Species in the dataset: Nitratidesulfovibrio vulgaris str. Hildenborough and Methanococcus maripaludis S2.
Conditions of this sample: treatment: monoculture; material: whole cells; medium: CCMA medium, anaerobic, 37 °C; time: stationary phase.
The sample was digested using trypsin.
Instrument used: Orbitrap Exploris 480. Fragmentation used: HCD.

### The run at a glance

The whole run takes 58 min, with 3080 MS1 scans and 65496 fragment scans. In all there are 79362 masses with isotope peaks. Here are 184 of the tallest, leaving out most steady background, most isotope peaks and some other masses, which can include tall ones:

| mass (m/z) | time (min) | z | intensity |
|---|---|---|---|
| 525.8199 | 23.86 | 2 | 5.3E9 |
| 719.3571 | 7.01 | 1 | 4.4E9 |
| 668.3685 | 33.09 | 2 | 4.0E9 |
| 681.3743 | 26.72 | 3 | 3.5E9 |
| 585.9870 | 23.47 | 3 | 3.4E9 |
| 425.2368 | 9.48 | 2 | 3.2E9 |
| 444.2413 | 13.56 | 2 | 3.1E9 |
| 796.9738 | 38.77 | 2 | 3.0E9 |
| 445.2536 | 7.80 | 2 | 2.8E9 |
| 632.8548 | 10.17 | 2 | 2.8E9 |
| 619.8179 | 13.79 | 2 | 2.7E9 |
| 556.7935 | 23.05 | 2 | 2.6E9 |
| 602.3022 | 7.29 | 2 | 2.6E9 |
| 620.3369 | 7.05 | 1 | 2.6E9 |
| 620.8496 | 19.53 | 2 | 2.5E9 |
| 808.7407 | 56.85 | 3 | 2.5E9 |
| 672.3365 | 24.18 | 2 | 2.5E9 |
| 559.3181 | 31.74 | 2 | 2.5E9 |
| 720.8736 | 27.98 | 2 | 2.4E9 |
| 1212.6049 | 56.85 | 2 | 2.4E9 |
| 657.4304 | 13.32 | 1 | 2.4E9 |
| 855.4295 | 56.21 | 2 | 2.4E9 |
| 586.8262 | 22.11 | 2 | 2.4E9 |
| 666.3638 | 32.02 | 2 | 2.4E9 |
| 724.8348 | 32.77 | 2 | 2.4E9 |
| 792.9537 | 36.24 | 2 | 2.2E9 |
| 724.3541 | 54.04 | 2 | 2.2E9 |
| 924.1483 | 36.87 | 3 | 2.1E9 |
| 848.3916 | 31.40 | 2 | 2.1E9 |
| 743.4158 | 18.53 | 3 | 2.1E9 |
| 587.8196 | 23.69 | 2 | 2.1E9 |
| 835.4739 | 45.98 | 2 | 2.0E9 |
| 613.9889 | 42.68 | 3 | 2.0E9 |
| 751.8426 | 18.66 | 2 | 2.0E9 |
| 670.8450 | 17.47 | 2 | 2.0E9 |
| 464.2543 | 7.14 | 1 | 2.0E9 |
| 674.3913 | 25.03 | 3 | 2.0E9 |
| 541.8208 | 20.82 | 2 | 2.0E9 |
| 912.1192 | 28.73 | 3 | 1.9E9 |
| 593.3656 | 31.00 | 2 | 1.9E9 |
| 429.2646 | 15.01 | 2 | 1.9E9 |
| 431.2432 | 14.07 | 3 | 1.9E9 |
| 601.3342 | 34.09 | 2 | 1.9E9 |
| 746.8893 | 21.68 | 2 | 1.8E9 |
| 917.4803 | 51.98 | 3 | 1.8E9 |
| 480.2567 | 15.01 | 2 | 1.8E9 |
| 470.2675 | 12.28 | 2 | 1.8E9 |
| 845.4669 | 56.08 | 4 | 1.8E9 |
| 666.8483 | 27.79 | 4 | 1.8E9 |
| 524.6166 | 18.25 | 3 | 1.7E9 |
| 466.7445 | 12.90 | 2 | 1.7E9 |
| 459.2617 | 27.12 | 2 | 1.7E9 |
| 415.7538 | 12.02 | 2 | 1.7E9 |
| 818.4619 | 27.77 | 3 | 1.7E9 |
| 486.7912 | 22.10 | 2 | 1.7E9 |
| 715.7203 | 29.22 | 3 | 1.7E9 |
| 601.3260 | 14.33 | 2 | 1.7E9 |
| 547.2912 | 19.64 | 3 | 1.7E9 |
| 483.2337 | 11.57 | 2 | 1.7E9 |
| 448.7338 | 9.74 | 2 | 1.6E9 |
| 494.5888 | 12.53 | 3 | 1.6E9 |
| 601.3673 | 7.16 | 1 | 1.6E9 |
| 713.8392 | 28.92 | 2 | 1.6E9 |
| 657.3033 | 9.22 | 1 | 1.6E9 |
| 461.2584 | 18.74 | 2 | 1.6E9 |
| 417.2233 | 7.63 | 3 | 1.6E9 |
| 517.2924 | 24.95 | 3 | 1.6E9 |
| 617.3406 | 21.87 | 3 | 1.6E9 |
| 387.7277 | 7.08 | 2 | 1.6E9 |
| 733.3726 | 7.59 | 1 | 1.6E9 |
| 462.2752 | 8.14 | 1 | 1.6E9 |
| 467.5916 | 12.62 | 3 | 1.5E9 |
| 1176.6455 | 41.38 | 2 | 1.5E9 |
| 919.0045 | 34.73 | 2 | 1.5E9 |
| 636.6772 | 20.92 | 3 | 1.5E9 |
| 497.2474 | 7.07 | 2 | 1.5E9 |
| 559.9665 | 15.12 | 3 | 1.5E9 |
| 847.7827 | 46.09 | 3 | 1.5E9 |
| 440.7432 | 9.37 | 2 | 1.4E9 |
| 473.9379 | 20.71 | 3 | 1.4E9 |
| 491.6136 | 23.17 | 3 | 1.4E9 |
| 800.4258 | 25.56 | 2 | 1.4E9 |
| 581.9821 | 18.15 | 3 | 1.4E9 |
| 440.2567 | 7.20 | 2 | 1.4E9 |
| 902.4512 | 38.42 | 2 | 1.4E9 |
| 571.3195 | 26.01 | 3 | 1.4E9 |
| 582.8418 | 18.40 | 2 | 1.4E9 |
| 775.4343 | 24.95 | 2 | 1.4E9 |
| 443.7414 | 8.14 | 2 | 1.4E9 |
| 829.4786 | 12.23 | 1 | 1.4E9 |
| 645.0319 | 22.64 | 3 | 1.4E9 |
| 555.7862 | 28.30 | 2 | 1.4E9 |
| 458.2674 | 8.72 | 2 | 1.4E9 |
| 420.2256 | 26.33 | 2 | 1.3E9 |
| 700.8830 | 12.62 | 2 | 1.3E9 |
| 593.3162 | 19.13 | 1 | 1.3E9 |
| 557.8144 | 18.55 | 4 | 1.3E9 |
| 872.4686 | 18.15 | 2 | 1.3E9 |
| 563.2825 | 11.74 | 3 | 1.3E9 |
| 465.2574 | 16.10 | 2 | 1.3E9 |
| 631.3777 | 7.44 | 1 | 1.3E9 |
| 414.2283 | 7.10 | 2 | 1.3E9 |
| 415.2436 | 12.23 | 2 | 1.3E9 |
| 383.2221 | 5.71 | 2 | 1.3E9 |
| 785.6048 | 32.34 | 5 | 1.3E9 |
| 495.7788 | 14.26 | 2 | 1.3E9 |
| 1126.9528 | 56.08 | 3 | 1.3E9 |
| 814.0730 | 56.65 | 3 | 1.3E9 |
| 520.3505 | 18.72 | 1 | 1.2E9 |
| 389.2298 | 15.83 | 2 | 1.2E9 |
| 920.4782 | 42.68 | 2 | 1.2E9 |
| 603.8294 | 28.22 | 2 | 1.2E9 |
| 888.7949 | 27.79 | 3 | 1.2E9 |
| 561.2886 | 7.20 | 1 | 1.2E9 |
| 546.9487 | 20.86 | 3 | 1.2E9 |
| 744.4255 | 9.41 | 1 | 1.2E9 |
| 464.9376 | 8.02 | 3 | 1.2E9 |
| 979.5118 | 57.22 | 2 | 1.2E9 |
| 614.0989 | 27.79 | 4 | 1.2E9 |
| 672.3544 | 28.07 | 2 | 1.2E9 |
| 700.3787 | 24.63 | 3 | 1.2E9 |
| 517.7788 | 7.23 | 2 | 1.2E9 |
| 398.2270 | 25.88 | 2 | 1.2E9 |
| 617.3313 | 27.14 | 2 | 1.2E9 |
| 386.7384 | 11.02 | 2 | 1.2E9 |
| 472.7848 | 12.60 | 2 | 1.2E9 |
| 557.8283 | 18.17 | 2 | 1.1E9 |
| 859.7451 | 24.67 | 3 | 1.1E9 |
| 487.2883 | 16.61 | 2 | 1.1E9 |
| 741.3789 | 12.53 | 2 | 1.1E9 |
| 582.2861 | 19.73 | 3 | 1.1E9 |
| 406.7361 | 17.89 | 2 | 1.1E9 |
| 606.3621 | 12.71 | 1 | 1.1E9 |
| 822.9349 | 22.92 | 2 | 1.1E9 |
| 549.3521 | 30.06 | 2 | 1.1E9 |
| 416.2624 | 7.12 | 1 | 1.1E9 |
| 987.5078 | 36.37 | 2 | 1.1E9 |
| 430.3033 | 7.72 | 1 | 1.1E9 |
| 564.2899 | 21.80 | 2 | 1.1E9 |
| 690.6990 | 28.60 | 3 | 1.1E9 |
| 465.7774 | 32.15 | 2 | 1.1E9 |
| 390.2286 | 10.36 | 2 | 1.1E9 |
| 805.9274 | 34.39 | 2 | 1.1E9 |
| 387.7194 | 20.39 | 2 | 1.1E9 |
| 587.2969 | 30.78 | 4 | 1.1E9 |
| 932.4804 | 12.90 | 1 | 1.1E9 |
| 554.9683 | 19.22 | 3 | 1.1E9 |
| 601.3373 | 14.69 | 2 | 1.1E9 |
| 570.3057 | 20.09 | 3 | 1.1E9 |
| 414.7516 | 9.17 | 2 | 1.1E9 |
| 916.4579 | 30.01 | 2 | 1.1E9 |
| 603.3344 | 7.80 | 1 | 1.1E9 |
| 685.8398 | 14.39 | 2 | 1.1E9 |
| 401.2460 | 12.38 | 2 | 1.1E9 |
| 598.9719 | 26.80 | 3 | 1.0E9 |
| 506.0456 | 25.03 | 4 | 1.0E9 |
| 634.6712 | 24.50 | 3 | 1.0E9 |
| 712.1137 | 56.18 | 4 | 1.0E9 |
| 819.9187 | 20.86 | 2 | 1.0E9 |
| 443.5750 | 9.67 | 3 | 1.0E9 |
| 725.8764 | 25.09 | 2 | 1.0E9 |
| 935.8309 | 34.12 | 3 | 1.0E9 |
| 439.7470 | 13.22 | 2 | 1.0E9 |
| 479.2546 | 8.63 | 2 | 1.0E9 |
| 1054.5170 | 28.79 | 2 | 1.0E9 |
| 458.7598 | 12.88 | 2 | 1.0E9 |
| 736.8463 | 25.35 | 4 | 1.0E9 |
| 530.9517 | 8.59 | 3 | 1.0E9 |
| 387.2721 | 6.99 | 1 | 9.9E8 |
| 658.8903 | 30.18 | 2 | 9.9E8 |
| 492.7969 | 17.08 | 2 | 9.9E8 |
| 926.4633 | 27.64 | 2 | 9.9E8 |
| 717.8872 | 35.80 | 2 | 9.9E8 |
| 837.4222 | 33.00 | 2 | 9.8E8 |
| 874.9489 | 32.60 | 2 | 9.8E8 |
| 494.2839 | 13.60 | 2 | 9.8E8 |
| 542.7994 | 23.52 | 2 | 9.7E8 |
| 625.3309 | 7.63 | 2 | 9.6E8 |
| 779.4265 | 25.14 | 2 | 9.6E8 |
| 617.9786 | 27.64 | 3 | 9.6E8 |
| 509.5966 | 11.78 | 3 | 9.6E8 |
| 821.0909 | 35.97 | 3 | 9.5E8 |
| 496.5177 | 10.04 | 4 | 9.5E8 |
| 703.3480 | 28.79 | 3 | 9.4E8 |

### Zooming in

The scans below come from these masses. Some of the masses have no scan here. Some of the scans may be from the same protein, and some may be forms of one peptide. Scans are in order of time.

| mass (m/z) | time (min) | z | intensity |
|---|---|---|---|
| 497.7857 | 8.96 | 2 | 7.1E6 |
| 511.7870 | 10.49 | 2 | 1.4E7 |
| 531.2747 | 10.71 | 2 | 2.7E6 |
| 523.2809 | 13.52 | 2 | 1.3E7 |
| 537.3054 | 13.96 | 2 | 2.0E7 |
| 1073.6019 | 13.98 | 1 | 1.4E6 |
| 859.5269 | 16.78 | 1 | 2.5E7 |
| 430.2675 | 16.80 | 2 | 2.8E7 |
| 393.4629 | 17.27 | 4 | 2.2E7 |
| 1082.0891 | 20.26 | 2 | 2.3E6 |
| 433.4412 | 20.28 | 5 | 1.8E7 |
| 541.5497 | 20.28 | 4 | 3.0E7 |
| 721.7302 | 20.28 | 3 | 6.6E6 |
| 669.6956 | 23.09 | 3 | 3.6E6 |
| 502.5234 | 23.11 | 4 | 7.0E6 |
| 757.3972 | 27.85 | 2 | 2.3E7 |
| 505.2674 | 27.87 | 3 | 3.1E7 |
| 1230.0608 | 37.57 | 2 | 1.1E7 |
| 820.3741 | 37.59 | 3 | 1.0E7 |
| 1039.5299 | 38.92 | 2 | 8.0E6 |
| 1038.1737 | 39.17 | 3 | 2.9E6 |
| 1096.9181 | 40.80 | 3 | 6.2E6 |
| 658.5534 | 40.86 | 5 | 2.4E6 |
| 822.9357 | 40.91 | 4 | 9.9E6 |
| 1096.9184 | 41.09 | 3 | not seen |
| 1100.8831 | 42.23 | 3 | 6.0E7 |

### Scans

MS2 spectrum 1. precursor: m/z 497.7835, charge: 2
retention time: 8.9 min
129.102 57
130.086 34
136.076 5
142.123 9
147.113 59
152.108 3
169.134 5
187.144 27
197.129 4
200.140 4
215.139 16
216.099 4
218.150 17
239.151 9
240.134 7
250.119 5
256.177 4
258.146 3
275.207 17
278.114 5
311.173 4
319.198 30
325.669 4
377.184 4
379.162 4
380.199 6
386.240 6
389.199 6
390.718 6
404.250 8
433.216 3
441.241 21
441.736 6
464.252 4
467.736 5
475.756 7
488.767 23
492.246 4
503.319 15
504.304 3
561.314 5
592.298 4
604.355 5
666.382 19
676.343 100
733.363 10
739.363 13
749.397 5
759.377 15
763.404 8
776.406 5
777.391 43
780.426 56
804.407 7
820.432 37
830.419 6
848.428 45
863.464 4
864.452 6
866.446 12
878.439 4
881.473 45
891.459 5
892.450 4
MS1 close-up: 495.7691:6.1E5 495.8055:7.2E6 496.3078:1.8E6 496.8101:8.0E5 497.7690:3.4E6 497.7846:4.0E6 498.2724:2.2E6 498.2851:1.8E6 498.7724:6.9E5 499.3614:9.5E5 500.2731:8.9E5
Candidate: LTNYVEKK
Chance of being right: 99%
Source protein: Replication factor C small subunit (rfcS, Q6M044)
Peak identities:
ion	m/z
y1	147.113
y1-18	129.102
y6	780.426
y7	881.473
y1-17	130.086
a2	187.144
y7(2+)	441.241
y5	666.382
y2	275.207
b2	215.139
y4	503.319
y3	404.250
y6-17	763.404
y3-18	386.240
y7-17	864.452
y6(2+)	390.718
immonium Y	136.076
NYV internal	377.184
b3-18	311.173
b2-18	197.129
TNY internal	379.162
b4	492.246
y7-18	863.464
a4	464.252

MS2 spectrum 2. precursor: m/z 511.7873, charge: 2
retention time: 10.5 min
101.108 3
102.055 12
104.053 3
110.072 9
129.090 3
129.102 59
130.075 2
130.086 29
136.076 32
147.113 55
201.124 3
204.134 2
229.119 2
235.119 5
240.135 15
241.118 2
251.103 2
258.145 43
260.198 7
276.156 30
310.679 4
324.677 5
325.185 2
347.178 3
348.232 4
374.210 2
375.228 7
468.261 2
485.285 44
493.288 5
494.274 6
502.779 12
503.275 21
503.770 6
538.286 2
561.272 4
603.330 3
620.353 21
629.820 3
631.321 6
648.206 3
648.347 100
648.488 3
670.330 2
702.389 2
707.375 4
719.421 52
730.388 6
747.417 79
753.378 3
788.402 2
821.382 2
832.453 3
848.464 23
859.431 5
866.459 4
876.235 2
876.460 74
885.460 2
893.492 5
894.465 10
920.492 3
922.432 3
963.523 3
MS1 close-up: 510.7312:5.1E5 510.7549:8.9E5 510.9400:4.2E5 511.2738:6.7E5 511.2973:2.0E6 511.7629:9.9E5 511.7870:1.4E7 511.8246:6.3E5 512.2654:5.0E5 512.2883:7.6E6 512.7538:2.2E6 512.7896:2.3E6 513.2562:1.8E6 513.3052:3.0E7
Candidate: RLTNYVEK
Chance of being right: 99%
Source protein: Replication factor C small subunit (rfcS, Q6M044)
Peak identities:
ion	m/z
b5	648.347
b6	747.417
b7	876.460
y1-18	129.102
y1	147.113
a6	719.421
b4	485.285
y2-18	258.145
immonium Y	136.076
y2	276.156
y1-17	130.086
a7	848.464
a5	620.353
parent-17(2+)	503.275
parent-18(2+)	502.779
immonium E	102.055
y3	375.228
b6-17	730.388
b5-17	631.321
b7-17	859.431
b5(2+)	324.677
y7	866.459
y6	753.378
immonium K	101.108
VE-28 internal	201.124
y4	538.286
b6(2+)	374.210
b4-17	468.261
VE internal	229.119

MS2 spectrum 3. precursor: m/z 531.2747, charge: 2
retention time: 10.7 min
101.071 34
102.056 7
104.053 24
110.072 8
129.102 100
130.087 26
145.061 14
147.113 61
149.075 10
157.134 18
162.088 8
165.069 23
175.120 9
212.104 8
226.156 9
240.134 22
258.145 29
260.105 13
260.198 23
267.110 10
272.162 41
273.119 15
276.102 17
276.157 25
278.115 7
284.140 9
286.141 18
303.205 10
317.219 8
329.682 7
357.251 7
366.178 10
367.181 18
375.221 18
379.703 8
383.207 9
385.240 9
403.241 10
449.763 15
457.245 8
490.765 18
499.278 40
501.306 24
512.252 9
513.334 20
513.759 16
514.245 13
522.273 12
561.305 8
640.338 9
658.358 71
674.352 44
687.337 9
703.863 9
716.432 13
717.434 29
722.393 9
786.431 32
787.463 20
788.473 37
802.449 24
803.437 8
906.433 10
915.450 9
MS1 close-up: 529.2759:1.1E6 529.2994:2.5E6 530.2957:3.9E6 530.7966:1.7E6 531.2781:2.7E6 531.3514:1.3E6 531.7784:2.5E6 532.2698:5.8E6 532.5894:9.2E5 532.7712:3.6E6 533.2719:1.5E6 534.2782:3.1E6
Candidate: M[Oxidation]QKPWVEK
Chance of being right: 90%
Source protein: Replication factor C small subunit (rfcS, Q6M044)
Peak identities:
ion	m/z
y1-18	129.102
y5	658.358
y1	147.113
parent-64(2+)	499.278
immonium Q	101.071
y2-18	258.145
y1-17	130.087
y2	276.157
immonium M	104.053
y3	375.221
b2	276.102
parent-18(2+)	522.273
y5-18	640.338
b5	687.337
b7	915.450
PWVE internal	512.252
PWV internal	383.207
b2-64	212.104
y4	561.305
y5(2+)	329.682
immonium E	102.056

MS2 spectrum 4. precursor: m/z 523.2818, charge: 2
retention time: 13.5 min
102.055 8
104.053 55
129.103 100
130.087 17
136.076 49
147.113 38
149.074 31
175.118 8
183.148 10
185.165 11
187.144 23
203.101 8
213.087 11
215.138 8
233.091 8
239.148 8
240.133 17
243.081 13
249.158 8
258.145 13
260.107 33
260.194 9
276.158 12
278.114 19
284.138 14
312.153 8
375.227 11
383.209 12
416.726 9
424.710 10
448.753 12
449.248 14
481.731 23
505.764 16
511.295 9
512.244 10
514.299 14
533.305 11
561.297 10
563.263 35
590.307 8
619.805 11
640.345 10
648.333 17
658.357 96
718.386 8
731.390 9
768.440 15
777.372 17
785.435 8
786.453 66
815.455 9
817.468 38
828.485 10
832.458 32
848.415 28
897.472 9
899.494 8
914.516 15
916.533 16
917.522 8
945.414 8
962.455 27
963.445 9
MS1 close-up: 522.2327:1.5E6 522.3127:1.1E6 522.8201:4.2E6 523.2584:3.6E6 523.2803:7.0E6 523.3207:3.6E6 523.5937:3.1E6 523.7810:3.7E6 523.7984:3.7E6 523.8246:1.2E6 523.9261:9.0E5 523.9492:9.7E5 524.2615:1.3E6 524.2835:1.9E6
Compared with scan 3, this peptide measures about 15.99 Da lighter. Shared peaks include scan 3's y1, y2, y3, y4 and y5.
Candidate: MQKPWVEK
Chance of being right: 99%
Source protein: Replication factor C small subunit (rfcS, Q6M044)
Peak identities:
ion	m/z
y1-18	129.103
y5	658.357
y6	786.453
immonium M	104.053
y1	147.113
b2	260.107
y1-17	130.087
y6-18	768.440
y7	914.516
y7-17(2+)	449.248
y2-18	258.145
b2-17	243.081
y2	276.158
PWV internal	383.209
y7-18(2+)	448.753
y3	375.227
y5-18	640.345
y4	561.297
y7-17	897.472
immonium E	102.055
Probable co-eluting peptide: ETVIYNAEDEKTR, charge 3, m/z 523.26; its peaks: y1 175.118, y4 533.305, y5 648.333, y6 777.372, y7 848.415, y8 962.455

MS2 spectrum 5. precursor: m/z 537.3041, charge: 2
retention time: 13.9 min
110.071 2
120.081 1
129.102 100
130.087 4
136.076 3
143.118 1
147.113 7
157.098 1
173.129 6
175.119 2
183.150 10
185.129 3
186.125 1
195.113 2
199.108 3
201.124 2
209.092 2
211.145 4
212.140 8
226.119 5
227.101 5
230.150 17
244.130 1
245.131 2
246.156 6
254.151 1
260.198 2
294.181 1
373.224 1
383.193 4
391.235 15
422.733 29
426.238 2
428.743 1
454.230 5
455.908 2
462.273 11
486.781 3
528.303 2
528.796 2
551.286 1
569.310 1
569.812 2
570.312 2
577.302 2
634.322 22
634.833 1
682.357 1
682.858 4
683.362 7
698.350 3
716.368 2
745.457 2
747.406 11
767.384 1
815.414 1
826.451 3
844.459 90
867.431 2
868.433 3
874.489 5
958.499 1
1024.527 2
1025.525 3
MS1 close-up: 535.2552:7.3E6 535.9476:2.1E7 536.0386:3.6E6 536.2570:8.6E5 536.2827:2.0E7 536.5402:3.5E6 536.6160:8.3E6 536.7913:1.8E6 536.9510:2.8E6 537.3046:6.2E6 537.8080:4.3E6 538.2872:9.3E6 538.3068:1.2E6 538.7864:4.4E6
Candidate: TKPIGDAPFK
Chance of being right: 99%
Source protein: Replication factor C small subunit (rfcS, Q6M044)
Peak identities:
ion	m/z
y1-18	129.102
y8	844.459
y8(2+)	422.733
y6	634.322
b2	230.150
y3	391.235
y4	462.273
y7	747.406
PI-28 internal	183.150
b2-18	212.140
y1	147.113
PIGDA internal	454.230
PIGD internal	383.193
y1-17	130.087
PI internal	211.145
y8-18	826.451
y9(2+)	486.781
parent-18(2+)	528.303
parent-17(2+)	528.796
PF internal	245.131
y5	577.302
y2	294.181
immonium F	120.081
PIGDAP internal	551.286
y3-18	373.224

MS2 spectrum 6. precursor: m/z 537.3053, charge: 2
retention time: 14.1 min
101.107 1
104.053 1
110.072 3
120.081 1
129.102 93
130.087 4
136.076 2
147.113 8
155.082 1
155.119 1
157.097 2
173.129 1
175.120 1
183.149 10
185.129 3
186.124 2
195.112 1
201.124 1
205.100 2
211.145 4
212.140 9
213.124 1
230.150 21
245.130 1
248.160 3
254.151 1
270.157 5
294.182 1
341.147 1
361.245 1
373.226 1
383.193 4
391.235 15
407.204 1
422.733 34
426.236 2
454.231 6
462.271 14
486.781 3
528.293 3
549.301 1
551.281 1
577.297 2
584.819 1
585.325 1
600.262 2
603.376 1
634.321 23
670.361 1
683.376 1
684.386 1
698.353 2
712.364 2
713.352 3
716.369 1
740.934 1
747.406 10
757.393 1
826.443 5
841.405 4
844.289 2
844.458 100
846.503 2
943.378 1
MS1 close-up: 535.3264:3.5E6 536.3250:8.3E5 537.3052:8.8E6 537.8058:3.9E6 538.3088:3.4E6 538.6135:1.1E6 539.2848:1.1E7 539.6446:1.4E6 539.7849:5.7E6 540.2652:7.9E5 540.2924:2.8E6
The same precursor as scan 5 and at about the same time. Shared peaks include that scan's y3, y4, y5, y6, y7, y8, y8(2+) and y9(2+).
Candidate: TKPIGDAPFK
Chance of being right: 99%
Source protein: Replication factor C small subunit (rfcS, Q6M044)
Peak identities:
ion	m/z
y8	844.458
y1-18	129.102
y8(2+)	422.733
y6	634.321
b2	230.150
y3	391.235
y4	462.271
y7	747.406
PI-28 internal	183.149
b2-18	212.140
y1	147.113
PIGDA internal	454.231
y8-18	826.443
PI internal	211.145
PIGD internal	383.193
y1-17	130.087
y9(2+)	486.781
y5	577.297
PIGDAP internal	551.281
PF internal	245.130
b2-17	213.124
y3-18	373.226
immonium F	120.081
immonium K	101.107
y2	294.182
GDAP internal	341.147
b7	683.376

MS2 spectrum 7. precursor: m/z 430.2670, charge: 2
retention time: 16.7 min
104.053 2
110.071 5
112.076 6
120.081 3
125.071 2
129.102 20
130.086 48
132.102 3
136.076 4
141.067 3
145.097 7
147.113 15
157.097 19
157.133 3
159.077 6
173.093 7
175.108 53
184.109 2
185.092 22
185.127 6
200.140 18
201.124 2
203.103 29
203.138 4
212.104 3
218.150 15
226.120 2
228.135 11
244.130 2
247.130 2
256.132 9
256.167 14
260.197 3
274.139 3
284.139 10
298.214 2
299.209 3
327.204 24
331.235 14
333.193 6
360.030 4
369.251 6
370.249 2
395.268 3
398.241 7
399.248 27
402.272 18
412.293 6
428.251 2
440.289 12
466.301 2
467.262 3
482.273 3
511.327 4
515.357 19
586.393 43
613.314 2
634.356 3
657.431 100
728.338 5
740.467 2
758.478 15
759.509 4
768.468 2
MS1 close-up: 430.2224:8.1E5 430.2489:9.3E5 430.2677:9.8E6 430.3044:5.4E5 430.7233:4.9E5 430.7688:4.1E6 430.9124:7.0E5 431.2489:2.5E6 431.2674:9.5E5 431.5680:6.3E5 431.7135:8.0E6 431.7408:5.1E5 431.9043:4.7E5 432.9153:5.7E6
Candidate: TTAALALAK
Chance of being right: 99%
Source protein: Replication factor C small subunit (rfcS, Q6M044)
Peak identities:
ion	m/z
y7	657.431
a2	175.108
y1-17	130.086
y6	586.393
b2	203.103
AALA internal	327.204
b2-18	185.092
y1-18	129.102
y5	515.357
y2-18	200.140
y4	402.272
y8	758.478
y2	218.150
y1	147.113
y3	331.235
AAL internal	256.167
b3-18	256.132
TA internal	173.093
TA-28 internal	145.097
ALAL internal	369.251
b3	274.139
y8-18	740.467
LAL internal	298.214
TAA internal	244.130
y2-17	201.124
TAA-18 internal	226.120

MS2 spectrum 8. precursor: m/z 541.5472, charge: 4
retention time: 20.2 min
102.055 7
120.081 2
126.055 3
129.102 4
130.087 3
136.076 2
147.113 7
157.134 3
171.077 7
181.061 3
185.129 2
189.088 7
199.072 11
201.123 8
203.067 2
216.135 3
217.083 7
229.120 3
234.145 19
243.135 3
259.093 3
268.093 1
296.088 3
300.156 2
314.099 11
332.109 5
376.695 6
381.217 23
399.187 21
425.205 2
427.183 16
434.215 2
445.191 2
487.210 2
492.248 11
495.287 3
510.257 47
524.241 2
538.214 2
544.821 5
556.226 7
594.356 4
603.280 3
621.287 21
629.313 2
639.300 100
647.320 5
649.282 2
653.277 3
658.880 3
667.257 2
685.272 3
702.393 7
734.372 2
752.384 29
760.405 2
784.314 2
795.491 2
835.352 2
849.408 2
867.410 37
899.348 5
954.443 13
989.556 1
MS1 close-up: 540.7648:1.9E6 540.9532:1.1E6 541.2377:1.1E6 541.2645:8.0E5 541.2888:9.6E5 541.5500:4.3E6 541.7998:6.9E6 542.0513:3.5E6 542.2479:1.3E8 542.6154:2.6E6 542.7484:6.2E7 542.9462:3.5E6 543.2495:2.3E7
Candidate: YRPETLSEVVGHHEIIKR
Chance of being right: 90%
Source protein: Replication factor C small subunit (rfcS, Q6M044)
Peak identities:
ion	m/z
immonium E	102.055
y12(2+)	702.393
b5	647.320
y9(2+)	544.821
y10(2+)	594.356
y8(2+)	495.287
y11(2+)	658.880
immonium Y	136.076
b5-18	629.313
b6	760.405
y6	795.491
y8	989.556
Probable co-eluting peptide: ESDLEEFSK, charge 2, m/z 542.25; its peaks: y1 147.113, b2 217.083, y2 234.145, b3 332.109, y3 381.217, b4 445.191, y4 510.257, y5 639.300, y6 752.384, y7 867.410, y8 954.443

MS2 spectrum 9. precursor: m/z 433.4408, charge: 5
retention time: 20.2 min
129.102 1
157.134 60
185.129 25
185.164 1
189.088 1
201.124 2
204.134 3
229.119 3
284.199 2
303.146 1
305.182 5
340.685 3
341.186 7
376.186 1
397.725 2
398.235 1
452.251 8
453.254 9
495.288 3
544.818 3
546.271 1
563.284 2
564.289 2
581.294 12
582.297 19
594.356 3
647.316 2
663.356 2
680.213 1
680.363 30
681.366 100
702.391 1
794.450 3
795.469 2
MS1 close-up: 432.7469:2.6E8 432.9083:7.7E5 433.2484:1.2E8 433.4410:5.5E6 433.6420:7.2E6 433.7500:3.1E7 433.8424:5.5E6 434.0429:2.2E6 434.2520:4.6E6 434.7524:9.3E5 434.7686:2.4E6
Same neutral mass as scan 8, in a different charge state and at about the same time. Recurring here: scan 8's b5, y8(2+), y9(2+), y10(2+) and y12(2+).
Candidate: YRPETLSEVVGHHEIIKR
Chance of being right: 90%
Source protein: Replication factor C small subunit (rfcS, Q6M044)
Peak identities:
ion	m/z
y9(2+)	544.818
y10(2+)	594.356
y8(2+)	495.288
y6	795.469
b5	647.316
b2-17	303.146
y12(2+)	702.391
b4	546.271
Probable co-eluting peptide: AIVEFTGK, charge 2, m/z 432.75; its peaks: b2 185.129, y2 204.134, b3 284.199, y3 305.182, y4 452.251, y5 581.294, y6 680.363

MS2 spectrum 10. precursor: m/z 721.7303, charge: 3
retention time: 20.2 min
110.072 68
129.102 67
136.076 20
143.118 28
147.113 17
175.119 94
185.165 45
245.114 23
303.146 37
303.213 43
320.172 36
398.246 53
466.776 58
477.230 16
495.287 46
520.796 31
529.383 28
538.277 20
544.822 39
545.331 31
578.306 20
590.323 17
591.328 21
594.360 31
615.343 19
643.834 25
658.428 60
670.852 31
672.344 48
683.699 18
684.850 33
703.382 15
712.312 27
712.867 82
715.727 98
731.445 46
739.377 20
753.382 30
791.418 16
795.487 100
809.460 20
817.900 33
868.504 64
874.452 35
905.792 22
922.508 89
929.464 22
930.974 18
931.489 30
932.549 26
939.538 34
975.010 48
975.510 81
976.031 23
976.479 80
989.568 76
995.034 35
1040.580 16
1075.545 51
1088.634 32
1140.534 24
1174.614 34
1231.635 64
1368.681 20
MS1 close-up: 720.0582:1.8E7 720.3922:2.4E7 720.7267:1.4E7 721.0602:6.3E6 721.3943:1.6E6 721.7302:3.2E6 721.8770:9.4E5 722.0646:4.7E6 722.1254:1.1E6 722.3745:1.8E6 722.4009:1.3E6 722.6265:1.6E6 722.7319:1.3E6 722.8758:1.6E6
Same neutral mass as scan 9, at another charge and at about the same time. Shared peaks include that scan's y6, y8(2+), y9(2+) and y10(2+).
Candidate: YRPETLSEVVGHHEIIKR
Chance of being right: 99%
Source protein: Replication factor C small subunit (rfcS, Q6M044)
Peak identities:
ion	m/z
y6	795.487
parent-18(3+)	715.727
y1	175.119
y16(2+)	922.508
b8	976.479
y8	989.568
immonium H	110.072
b11	1231.635
y5	658.428
y7(2+)	466.776
y6(2+)	398.246
b9	1075.545
y8(2+)	495.287
y2	303.213
y9(2+)	544.822
b2-17	303.146
b2	320.172
b17(2+)	995.034
b15(2+)	874.452
b10	1174.614
b12(2+)	684.850
b14(2+)	817.900
y9	1088.634
y10(2+)	594.360
b13(2+)	753.382
y4	529.383
y7	932.549
immonium Y	136.076
b9(2+)	538.277
y14(2+)	809.460
y16(3+)	615.343

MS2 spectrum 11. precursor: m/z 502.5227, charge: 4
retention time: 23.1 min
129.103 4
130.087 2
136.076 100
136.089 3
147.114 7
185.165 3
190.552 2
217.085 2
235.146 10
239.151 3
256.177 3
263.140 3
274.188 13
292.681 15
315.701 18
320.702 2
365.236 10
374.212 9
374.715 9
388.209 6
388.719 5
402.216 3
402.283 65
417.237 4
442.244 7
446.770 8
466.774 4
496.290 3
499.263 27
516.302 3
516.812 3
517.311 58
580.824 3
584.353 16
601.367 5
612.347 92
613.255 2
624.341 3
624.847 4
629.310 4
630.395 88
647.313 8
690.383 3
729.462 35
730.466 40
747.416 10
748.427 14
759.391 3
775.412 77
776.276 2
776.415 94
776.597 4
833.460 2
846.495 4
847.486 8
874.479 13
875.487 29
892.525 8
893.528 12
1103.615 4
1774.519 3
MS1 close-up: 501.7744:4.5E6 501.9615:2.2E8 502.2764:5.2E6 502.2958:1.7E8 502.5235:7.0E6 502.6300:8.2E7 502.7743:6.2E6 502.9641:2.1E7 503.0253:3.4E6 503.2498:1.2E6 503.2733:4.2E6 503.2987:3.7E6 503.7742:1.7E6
Relative to scan 8, this peptide measures about 156.10 Da lighter. Shared peaks include scan 8's b5. Moved by the same mass, divided by the ion's charge: scan 8's y8 to 833.460 (y7 here), y8(2+) to 417.237 (y7(2+) here), y9(2+) to 466.774 (y8(2+) here), y10(2+) to 516.302 (y9(2+) here), y11(2+) to 580.824 (y10(2+) here).
Candidate: YRPETLSEVVGHHEIIK
Chance of being right: 90%
Source protein: Replication factor C small subunit (rfcS, Q6M044)
Peak identities:
ion	m/z
immonium Y	136.076
b5	647.313
y1	147.114
y6(2+)	388.719
y1-18	129.103
y8(2+)	466.774
b5-18	629.310
y11(2+) M+1	624.847
y7(2+)	417.237
y11(2+)	624.341
y10(2+)	580.824
y9(2+)	516.302
y7	833.460
y1-17	130.087
Probable co-eluting peptide: VRADGLYVLDVRK, charge 3, m/z 501.96; its peaks: b2 256.177, y3 402.283, b4 442.244, b5 499.263, y4 517.311, b6 612.347, y5 630.395, y6 729.462, b7 775.412, b8 874.479, y7 892.525

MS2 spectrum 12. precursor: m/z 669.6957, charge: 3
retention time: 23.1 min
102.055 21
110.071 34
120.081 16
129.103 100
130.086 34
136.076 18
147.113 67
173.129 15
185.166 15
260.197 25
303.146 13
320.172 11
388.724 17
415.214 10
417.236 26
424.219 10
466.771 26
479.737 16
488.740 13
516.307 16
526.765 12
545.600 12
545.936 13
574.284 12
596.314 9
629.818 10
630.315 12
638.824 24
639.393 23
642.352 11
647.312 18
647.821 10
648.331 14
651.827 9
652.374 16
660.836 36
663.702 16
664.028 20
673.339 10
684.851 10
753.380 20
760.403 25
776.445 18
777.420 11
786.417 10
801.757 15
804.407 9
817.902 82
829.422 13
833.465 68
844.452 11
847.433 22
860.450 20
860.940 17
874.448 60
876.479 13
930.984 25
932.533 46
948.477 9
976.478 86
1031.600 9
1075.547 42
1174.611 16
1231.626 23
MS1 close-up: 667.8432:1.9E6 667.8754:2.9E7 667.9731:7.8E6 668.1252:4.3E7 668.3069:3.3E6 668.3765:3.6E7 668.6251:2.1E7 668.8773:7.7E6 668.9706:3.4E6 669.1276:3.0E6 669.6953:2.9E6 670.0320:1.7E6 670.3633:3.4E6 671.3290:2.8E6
Same neutral mass as scan 11, in a different charge state and at about the same time. Recurring here: that scan's b5, y1, y6(2+), y7, y7(2+), y8(2+) and y9(2+).
Candidate: YRPETLSEVVGHHEIIK
Chance of being right: 99%
Source protein: Replication factor C small subunit (rfcS, Q6M044)
Peak identities:
ion	m/z
y1-18	129.103
b8	976.478
b14(2+)	817.902
y7	833.465
y1	147.113
b15(2+)	874.448
y8	932.533
b9	1075.547
immonium H	110.071
y1-17	130.086
y7(2+)	417.236
y8(2+)	466.771
y2	260.197
b6	760.403
b16(2+)	930.984
b11	1231.626
b7	847.433
immonium E	102.055
parent-17(3+)	664.028
b13(2+)	753.380
y6	776.445
b5	647.312
immonium Y	136.076
y6(2+)	388.724
b10	1174.611
y9(2+)	516.307
b8-18(2+)	479.737
b7-18	829.422
b2-17	303.146
b8(2+)	488.740
y15(2+)	844.452
b2	320.172
b7-18(2+)	415.214
b12(2+)	684.851
b7(2+)	424.219
y9	1031.600
a8	948.477

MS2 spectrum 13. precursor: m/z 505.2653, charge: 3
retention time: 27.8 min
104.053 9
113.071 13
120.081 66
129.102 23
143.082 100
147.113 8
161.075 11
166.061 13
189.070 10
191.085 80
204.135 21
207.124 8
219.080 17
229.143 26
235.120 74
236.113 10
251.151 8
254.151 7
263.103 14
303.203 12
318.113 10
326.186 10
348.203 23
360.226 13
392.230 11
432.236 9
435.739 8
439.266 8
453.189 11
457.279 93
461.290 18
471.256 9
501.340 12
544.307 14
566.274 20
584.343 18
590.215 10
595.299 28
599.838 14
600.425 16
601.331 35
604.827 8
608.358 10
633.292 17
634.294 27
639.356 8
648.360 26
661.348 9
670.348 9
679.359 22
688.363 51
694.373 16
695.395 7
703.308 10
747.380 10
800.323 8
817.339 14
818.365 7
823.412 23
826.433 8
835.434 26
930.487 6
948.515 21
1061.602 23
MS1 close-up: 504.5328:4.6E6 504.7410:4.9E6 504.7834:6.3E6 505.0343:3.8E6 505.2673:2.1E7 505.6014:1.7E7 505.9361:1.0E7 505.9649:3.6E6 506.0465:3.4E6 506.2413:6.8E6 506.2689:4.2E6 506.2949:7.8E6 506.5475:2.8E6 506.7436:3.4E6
Candidate: SMPHLLFSGSPGVGK
Chance of being right: 99%
Source protein: Replication factor C small subunit (rfcS, Q6M044)
Peak identities:
ion	m/z
y5	457.279
a2	191.085
PH internal	235.120
immonium F	120.081
y8	688.363
y7	601.331
y5(2+)	229.143
y13(2+)	648.360
y9	835.434
PHL internal	348.203
y1-18	129.102
y11	1061.602
b6	679.359
y2	204.135
y10	948.515
b5	566.274
PHLL internal	461.290
b2	219.080
y6	544.307
y12(2+)	599.838
y4	360.226
y3	303.203
b4	453.189
PHLLF internal	608.358
y8-18	670.348
immonium M	104.053
b6-18	661.348
y13-18(2+)	639.356
y1	147.113
PH-28 internal	207.124
b7	826.433
HL internal	251.151
PGV internal	254.151
Probable co-eluting peptide: GMEVYAWR, charge 2, m/z 506.24; its peaks: b2 189.070, b3 318.113, y3 432.236, y4 595.299, y5 694.373, y6 823.412

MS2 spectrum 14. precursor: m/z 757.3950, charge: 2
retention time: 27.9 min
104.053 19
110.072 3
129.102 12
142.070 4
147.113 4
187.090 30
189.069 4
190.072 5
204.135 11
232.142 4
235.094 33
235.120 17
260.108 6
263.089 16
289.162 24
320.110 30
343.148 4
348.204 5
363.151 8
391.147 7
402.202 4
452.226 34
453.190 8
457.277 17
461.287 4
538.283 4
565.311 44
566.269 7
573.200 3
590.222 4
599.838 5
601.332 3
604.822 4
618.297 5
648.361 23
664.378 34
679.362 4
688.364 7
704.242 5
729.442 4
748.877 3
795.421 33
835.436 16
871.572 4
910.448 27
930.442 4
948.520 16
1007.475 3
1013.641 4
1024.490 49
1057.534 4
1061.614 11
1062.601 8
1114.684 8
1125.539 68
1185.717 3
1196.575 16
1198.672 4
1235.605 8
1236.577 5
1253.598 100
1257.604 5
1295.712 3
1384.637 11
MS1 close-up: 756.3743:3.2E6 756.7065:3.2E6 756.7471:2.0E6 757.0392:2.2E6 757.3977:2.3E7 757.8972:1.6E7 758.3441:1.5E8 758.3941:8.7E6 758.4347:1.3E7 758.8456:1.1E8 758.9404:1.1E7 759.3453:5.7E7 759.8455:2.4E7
Same neutral mass as scan 13, at another charge and at about the same time. Recurring here: that scan's y5, y7, y8, y9, y10, y11, y12(2+) and y13(2+).
Candidate: SMPHLLFSGSPGVGK
Chance of being right: 99%
Source protein: Replication factor C small subunit (rfcS, Q6M044)
Peak identities:
ion	m/z
y13(2+)	648.361
immonium M	104.053
y5	457.277
y9	835.436
y10	948.520
y1-18	129.102
y11	1061.614
y2	204.135
b4	453.190
b5	566.269
y8	688.364
y12(2+)	599.838
b6	679.362
y1	147.113
b10	1057.534
a5	538.283
y12	1198.672
immonium H	110.072
parent-17(2+)	748.877
y13	1295.712
y7	601.332
Probable co-eluting peptide: MMGATNDMVLYGGR, charge 2, m/z 758.34; its peaks: y2 232.142, b2 263.089, y3 289.162, b3 320.110, b4 391.147, y4 452.226, y5 565.311, y6 664.378, y7 795.421, y8 910.448, y9 1024.490, y10 1125.539, y11 1196.575, y12 1253.598, y13 1384.637

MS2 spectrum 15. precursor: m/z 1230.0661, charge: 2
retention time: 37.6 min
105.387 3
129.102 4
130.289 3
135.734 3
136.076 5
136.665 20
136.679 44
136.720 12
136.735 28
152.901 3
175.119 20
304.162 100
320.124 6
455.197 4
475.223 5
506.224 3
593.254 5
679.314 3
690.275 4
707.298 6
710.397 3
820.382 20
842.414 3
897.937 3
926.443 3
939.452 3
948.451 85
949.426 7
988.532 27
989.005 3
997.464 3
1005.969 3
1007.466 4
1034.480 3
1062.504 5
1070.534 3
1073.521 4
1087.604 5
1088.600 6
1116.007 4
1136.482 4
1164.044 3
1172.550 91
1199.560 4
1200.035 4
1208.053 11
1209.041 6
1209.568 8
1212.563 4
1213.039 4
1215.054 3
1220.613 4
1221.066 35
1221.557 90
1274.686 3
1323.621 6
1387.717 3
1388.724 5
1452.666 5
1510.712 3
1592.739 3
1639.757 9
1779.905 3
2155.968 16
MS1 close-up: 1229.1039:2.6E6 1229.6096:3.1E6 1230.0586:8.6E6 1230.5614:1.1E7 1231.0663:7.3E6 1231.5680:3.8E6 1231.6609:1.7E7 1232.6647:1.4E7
Candidate: DLYGDTWRENFLELNSSDER
Chance of being right: 99%
Source protein: Replication factor C small subunit (rfcS, Q6M044)
Peak identities:
ion	m/z
y2	304.162
y19(2+)	1172.550
parent-17(2+)	1221.557
y15(2+)	948.451
parent-18(2+)	1221.066
y1	175.119
y7	820.382
b18	2155.968
b13	1639.757
y10	1209.568
y8	949.426
y11	1323.621
y6	707.298
y12	1452.666
y5	593.254
y9	1062.504
immonium Y	136.076
y18(2+)	1116.007
b8	1007.466
y6-17	690.275
b12	1510.712
y4	506.224
y14(2+)	897.937
y16-17(2+)	997.464
y19-17(2+)	1164.044
y17(2+)	1034.480
y15-18(2+)	939.452
y16(2+)	1005.969

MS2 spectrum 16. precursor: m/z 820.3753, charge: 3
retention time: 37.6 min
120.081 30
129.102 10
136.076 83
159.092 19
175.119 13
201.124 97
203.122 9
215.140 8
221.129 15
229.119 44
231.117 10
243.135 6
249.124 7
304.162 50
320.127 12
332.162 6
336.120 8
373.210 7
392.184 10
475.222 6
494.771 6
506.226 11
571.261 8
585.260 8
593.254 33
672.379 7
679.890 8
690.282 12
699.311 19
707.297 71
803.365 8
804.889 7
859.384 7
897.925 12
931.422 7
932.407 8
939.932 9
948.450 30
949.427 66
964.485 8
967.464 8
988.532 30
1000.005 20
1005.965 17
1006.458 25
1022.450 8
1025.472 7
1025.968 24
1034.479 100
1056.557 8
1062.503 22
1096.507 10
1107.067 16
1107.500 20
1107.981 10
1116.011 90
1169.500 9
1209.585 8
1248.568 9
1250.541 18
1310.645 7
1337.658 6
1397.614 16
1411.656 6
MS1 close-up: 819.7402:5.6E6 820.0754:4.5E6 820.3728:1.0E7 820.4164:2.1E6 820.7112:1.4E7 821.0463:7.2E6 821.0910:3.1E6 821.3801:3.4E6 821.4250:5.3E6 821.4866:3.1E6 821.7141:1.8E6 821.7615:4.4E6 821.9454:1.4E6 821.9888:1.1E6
Same neutral mass as scan 15, in a different charge state and at about the same time. Recurring here: scan 15's y8, y9, y10, y14(2+), y15(2+), y16(2+), y17(2+) and y18(2+).
Candidate: DLYGDTWRENFLELNSSDER
Chance of being right: 99%
Source protein: Replication factor C small subunit (rfcS, Q6M044)
Peak identities:
ion	m/z
y17(2+)	1034.479
a2	201.124
y18(2+)	1116.011
immonium Y	136.076
y6	707.297
y8	949.427
y2	304.162
b2	229.119
y5	593.254
immonium F	120.081
y15(2+)	948.450
y16(2+) M+1	1006.458
y17-17(2+)	1025.968
y9	1062.503
y18-17(2+)	1107.500
immonium W	159.092
b11(2+)	699.311
b10	1250.541
y16(2+)	1005.965
b11	1397.614
y1	175.119
y6-17	690.282
y14(2+)	897.925
y4	506.226
b3	392.184
y15-17(2+)	939.932
y10	1209.585
LE-28 internal	215.140
y8-17	932.407
y7-17	803.365
YGD internal	336.120
y17-18(2+)	1025.472
y13(2+)	804.889
y8-18	931.422
LE internal	243.135
y8(2+)	475.222

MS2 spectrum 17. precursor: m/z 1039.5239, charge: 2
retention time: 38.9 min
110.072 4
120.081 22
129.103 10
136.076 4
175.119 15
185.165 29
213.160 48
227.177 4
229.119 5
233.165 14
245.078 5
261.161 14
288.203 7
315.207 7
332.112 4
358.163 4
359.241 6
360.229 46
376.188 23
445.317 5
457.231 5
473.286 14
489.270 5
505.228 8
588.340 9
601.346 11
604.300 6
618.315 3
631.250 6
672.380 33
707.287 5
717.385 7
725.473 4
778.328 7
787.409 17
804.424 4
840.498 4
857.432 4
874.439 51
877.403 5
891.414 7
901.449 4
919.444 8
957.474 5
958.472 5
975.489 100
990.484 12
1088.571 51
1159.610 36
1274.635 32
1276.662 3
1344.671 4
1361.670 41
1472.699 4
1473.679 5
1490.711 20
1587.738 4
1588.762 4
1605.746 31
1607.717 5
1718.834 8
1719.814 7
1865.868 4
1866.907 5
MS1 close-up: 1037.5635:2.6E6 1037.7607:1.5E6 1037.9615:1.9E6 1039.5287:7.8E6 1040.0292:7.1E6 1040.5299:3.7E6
Candidate: VIFLDESDALTSDAQNALR
Chance of being right: 99%
Source protein: Replication factor C small subunit (rfcS, Q6M044)
Peak identities:
ion	m/z
y9	975.489
y10	1088.571
y8	874.439
b2	213.160
b3	360.229
y13	1361.670
y11	1159.610
y6	672.380
y12	1274.635
a2	185.165
FLD internal	376.188
immonium F	120.081
y14	1490.711
y7	787.409
y1	175.119
y4	473.286
IF-28 internal	233.165
IF internal	261.161
b9	990.484
y5	601.346
b5	588.340
b8	919.444
FLDE internal	505.228
y16	1718.834
y2	288.203
b16	1719.814
b6	717.385
y3	359.241
DE internal	245.078
IFLD internal	489.270
y9-18 M+1	958.472
LD internal	229.119
y14-17	1473.679
y9-18	957.474
LDE internal	358.163
y14-18	1472.699
DES internal	332.112
b7	804.424

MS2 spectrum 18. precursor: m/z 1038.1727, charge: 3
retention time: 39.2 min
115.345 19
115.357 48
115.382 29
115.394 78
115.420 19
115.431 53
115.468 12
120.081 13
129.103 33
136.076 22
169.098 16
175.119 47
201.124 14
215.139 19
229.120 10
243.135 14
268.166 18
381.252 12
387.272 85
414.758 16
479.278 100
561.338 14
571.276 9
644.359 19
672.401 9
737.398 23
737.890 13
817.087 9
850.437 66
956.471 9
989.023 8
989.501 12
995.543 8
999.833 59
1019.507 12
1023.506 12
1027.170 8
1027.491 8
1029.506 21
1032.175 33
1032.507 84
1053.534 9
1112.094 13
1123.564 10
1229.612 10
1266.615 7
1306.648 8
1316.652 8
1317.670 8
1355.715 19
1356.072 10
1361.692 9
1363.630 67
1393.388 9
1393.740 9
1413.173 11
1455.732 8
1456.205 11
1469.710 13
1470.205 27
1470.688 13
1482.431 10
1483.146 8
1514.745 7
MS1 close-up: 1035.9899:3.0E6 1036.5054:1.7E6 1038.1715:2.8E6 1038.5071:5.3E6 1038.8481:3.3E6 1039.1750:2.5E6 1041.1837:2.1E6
Candidate: DLYGDTWRENFLELNSSDERGIDVIR
Chance of being right: 90%
Source protein: Replication factor C small subunit (rfcS, Q6M044)
Peak identities:
ion	m/z
y8(2+)	479.278
y3	387.272
parent-17(3+)	1032.507
b23(2+)	1363.630
y25(3+)	999.833
y1	175.119
parent-18(3+)	1032.175
b25(2+) M+1	1470.205
y13(2+)	737.398
immonium Y	136.076
y7(2+)	414.758
y4-17(2+)	243.135
a2	201.124
immonium F	120.081
b25(2+)	1469.710
b24(2+)	1413.173
b2	229.120
y11-17	1229.612
y6	672.401
y18(2+)	1053.534
y17(2+)	989.023
y13-18	1455.732
y21-17(2+)	1266.615

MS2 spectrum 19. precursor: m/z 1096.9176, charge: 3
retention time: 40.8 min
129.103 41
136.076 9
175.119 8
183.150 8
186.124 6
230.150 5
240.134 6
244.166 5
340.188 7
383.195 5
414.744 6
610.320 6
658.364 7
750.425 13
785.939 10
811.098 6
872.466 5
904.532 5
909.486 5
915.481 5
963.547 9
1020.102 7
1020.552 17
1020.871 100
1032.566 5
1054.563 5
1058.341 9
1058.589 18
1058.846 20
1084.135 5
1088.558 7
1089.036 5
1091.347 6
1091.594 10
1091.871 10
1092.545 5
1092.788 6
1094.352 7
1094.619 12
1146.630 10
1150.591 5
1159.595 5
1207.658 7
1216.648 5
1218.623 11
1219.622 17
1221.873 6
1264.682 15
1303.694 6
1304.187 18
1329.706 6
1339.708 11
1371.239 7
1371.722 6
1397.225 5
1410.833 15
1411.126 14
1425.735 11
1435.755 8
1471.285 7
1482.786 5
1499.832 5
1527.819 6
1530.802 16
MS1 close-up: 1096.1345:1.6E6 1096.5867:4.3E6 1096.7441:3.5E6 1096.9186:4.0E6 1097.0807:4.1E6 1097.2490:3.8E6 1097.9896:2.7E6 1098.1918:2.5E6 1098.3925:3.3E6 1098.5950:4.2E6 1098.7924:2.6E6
Candidate: TKPIGDAPFKVIFLDESDALTSDAQNALRR
Chance of being right: 60%
Source protein: Replication factor C small subunit (rfcS, Q6M044), if the peptide is right
Peak identities:
ion	m/z
y23(2+) M+1	1304.187
y1	175.119
y12(2+)	658.364
y23(2+)	1303.694
y7(2+)	414.744
b9-18	909.486
b2	230.150

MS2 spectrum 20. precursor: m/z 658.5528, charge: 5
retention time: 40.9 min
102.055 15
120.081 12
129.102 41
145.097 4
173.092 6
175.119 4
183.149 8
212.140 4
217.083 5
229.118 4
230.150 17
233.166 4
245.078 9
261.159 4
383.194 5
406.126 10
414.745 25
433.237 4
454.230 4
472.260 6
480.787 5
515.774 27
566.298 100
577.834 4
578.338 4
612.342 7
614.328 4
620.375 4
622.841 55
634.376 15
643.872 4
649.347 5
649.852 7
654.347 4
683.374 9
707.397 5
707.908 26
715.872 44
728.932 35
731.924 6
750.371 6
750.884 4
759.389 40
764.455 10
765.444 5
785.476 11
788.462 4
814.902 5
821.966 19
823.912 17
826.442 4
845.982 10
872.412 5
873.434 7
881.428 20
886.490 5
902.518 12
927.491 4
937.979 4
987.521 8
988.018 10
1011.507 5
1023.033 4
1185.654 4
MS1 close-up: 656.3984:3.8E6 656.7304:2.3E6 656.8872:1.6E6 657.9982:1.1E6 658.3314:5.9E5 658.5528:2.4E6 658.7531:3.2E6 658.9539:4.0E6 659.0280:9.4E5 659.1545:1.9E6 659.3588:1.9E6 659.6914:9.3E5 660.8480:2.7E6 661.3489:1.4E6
Candidate: TKPIGDAPFKVIFLDESDALTSDAQNALRR
Chance of being right: 99%
Source protein: Replication factor C small subunit (rfcS, Q6M044)
Peak identities:
ion	m/z
y10(2+)	566.298
y11(2+)	622.841
y13(2+)	715.872
y14(2+)	759.389
y9(2+)	515.774
b13(2+)	707.908
y7(2+)	414.745
y16(2+)	881.428
b15(2+)	821.966
y15(2+)	823.912
b2	230.150
b12(2+)	634.376
immonium E	102.055
immonium F	120.081
b14(2+)	764.455
b18(2+) M+1	988.018
DE internal	245.078
b7	683.374
b18(2+)	987.521
y12-17(2+)	649.852
b6	612.342
y8(2+)	472.260
y15-18(2+)	814.902
y16-18(2+)	872.412
PIGD internal	383.194
y12-18(2+)	649.347
b16(2+)	886.490
ES internal	217.083
y18(2+)	1011.507
b11(2+) M+1	578.338
y11-17(2+)	614.328
b11(2+)	577.834
b9	927.491
b19(2+)	1023.033
y17(2+)	937.979
b2-18	212.140
IF internal	261.159
y14-17(2+)	750.884
LD internal	229.118
y1	175.119
IF-28 internal	233.166
PIGDA internal	454.230

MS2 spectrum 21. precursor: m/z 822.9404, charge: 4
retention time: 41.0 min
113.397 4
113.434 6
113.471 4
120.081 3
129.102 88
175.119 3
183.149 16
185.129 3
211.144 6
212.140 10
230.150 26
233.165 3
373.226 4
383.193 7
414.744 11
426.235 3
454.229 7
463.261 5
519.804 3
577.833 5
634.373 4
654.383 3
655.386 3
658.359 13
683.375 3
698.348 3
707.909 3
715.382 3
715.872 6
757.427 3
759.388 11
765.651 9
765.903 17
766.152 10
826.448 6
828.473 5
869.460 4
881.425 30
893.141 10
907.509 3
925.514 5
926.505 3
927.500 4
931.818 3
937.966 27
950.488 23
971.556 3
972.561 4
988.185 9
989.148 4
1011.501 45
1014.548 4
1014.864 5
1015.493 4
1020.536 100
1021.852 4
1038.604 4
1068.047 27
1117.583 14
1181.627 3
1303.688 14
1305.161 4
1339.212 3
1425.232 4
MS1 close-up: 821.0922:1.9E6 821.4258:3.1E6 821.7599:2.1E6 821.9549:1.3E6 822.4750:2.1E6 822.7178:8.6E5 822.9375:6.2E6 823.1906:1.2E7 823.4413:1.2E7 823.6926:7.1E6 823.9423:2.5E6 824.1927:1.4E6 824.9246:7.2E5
The same neutral mass as scan 20, in a different charge state and at about the same time. Recurring here: that scan's b13(2+), y1, y7(2+), y13(2+), y14(2+), y16(2+), y17(2+) and y18(2+).
Candidate: TKPIGDAPFKVIFLDESDALTSDAQNALRR
Chance of being right: 99%
Source protein: Replication factor C small subunit (rfcS, Q6M044)
Peak identities:
ion	m/z
y28(3+)	1020.536
y18(2+)	1011.501
y16(2+)	881.425
y17(2+)	937.966
y19(2+)	1068.047
b2	230.150
y26(3+)	950.488
y28(4+) M+1	765.903
PI-28 internal	183.149
y20(2+)	1117.583
y23(2+)	1303.688
y12(2+)	658.359
y7(2+)	414.744
y14(2+)	759.388
y28(4+) M+2	766.152
b2-18	212.140
y24(3+)	893.141
y28(4+)	765.651
y27(3+)	988.185
PIGDA internal	454.229
PIGD internal	383.193
PI internal	211.144
y13(2+)	715.872
b11(2+)	577.833
b9	927.500
y23(3+)	869.460
y26(2+)	1425.232
b12(2+)	634.373
PFK internal	373.226
immonium F	120.081
b13(2+)	707.909
AL internal	185.129
y21(2+)	1181.627
y24(2+)	1339.212
y1	175.119
b7	683.375

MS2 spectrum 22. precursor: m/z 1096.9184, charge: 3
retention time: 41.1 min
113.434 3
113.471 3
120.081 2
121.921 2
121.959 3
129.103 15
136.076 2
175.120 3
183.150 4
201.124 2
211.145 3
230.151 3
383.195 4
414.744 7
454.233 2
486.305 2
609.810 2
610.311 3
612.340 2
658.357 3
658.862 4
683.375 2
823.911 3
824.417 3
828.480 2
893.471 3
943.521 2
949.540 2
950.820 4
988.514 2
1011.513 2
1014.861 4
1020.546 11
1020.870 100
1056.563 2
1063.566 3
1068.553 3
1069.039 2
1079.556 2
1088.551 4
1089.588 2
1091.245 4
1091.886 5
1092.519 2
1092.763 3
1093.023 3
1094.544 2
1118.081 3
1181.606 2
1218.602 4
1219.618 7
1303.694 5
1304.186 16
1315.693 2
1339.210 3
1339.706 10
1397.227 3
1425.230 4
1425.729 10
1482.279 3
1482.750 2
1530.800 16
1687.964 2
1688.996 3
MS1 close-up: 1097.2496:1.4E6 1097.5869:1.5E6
Same neutral mass as scan 21, at another charge and at about the same time. The peaks in common include that scan's y1, y7(2+), y12(2+), y18(2+), y21(2+), y23(2+), y24(2+) and y26(2+).
Candidate: TKPIGDAPFKVIFLDESDALTSDAQNALRR
Chance of being right: 90%
Source protein: Replication factor C small subunit (rfcS, Q6M044)
Peak identities:
ion	m/z
y26(2+) M+1	1425.729
y7(2+)	414.744
y23(2+)	1303.694
y12(2+) M+1	658.862
y26(2+)	1425.230
parent-17(3+)	1091.245
y15(2+) M+1	824.417
b2	230.151
y12(2+)	658.357
y1	175.120
y24(2+)	1339.210
y15(2+)	823.911
y8	943.521
immonium F	120.081
b7	683.375
b20(2+)	1079.556
y12	1315.693
b6	612.340
y18(2+)	1011.513
y7	828.480
y21(2+)	1181.606

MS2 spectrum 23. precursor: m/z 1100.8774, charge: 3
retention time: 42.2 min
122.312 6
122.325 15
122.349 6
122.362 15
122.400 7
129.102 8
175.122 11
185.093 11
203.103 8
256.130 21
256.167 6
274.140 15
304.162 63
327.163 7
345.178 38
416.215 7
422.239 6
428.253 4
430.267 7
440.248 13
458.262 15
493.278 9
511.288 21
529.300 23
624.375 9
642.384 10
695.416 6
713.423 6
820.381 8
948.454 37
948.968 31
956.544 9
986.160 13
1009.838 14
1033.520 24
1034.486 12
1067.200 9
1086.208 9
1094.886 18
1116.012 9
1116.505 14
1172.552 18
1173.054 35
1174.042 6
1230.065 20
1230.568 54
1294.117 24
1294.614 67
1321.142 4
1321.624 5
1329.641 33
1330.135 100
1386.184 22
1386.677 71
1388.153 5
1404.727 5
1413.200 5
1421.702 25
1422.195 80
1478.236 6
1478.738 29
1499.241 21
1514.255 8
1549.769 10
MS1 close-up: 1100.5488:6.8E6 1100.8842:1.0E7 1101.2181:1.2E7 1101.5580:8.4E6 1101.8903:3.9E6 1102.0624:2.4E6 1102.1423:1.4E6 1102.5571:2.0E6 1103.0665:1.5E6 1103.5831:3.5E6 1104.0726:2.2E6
Candidate: TTAALALAKDLYGDTWREN[Deamidated]FLELNSSDER
Chance of being right: 25%
Other possibilities: TTAALALAKDLYGDTWRENFLELNSSDER selected as M+1, 10%
Source protein: Replication factor C small subunit (rfcS, Q6M044), if the peptide is right
Peak identities, taking the likeliest candidate:
ion	m/z
y22(2+)	1330.135
y24(2+)	1422.195
y23(2+)	1386.677
y21(2+)	1294.614
y2	304.162
y20(2+)	1230.568
b4	345.178
y19(2+)	1173.054
y25(2+)	1478.738
y27(3+)	1033.520
b6	529.300
b27(2+)	1499.241
b3-18	256.130
b6-18	511.288
parent-18(3+)	1094.886
b5	458.262
b3	274.140
y18(2+)	1116.505
y26(3+)	1009.838
b5-18	440.248
y1	175.122
b2-18	185.093
b7	642.384
y27(2+)	1549.769
b10	956.544
b7-18	624.375
y28(3+)	1067.200
b2	203.103
y7	820.381
y26(2+)	1514.255
a5	430.267
b4-18	327.163
b8	713.423
b8-18	695.416
AAL internal	256.167
b14	1404.727
y22-17(2+)	1321.624
y24-18(2+)	1413.200
y22-18(2+)	1321.142
LAKD internal	428.253

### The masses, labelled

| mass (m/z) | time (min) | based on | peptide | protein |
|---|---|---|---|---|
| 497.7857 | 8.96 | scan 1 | LTNYVEKK | rfcS |
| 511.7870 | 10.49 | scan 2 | RLTNYVEK | rfcS |
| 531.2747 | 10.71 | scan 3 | M[Oxidation]QKPWVEK | rfcS |
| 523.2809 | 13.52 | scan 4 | MQKPWVEK | rfcS |
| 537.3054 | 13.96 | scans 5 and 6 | TKPIGDAPFK | rfcS |
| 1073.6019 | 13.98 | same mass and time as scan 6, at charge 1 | TKPIGDAPFK | rfcS |
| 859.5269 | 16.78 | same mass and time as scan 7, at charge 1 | TTAALALAK | rfcS |
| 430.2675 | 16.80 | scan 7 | TTAALALAK | rfcS |
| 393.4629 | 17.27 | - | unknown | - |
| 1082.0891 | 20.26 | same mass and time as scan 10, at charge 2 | YRPETLSEVVGHHEIIKR | rfcS |
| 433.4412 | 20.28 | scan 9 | YRPETLSEVVGHHEIIKR | rfcS |
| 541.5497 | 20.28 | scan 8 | YRPETLSEVVGHHEIIKR | rfcS |
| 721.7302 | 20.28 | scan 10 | YRPETLSEVVGHHEIIKR | rfcS |
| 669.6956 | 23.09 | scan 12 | YRPETLSEVVGHHEIIK | rfcS |
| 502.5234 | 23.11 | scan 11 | YRPETLSEVVGHHEIIK | rfcS |
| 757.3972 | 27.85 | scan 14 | SMPHLLFSGSPGVGK | rfcS |
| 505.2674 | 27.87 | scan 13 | SMPHLLFSGSPGVGK | rfcS |
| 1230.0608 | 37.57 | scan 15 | DLYGDTWRENFLELNSSDER | rfcS |
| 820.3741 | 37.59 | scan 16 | DLYGDTWRENFLELNSSDER | rfcS |
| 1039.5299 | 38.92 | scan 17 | VIFLDESDALTSDAQNALR | rfcS |
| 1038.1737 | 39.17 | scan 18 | DLYGDTWRENFLELNSSDERGIDVIR | rfcS |
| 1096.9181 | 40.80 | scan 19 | TKPIGDAPFKVIFLDESDALTSDAQNALRR (uncertain) | rfcS, if the peptide is right |
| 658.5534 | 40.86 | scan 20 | TKPIGDAPFKVIFLDESDALTSDAQNALRR | rfcS |
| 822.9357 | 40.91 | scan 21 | TKPIGDAPFKVIFLDESDALTSDAQNALRR | rfcS |
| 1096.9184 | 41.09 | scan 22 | TKPIGDAPFKVIFLDESDALTSDAQNALRR | rfcS |
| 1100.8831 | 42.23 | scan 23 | TTAALALAKDLYGDTWREN[Deamidated]FLELNSSDER (only a guess) | rfcS, if the peptide is right |

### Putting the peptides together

- Scans 1, 2, 3, 4, 5, 6, 7, 8, 9, 10, 11, 12, 13, 14, 15, 16, 17, 18, 20, 21 and 22: 12 peptides of Replication factor C small subunit (rfcS, Q6M044). These scans cover residues 1-84 and 93-122 of its 315 residues. Scans 19 and 23 may belong here too.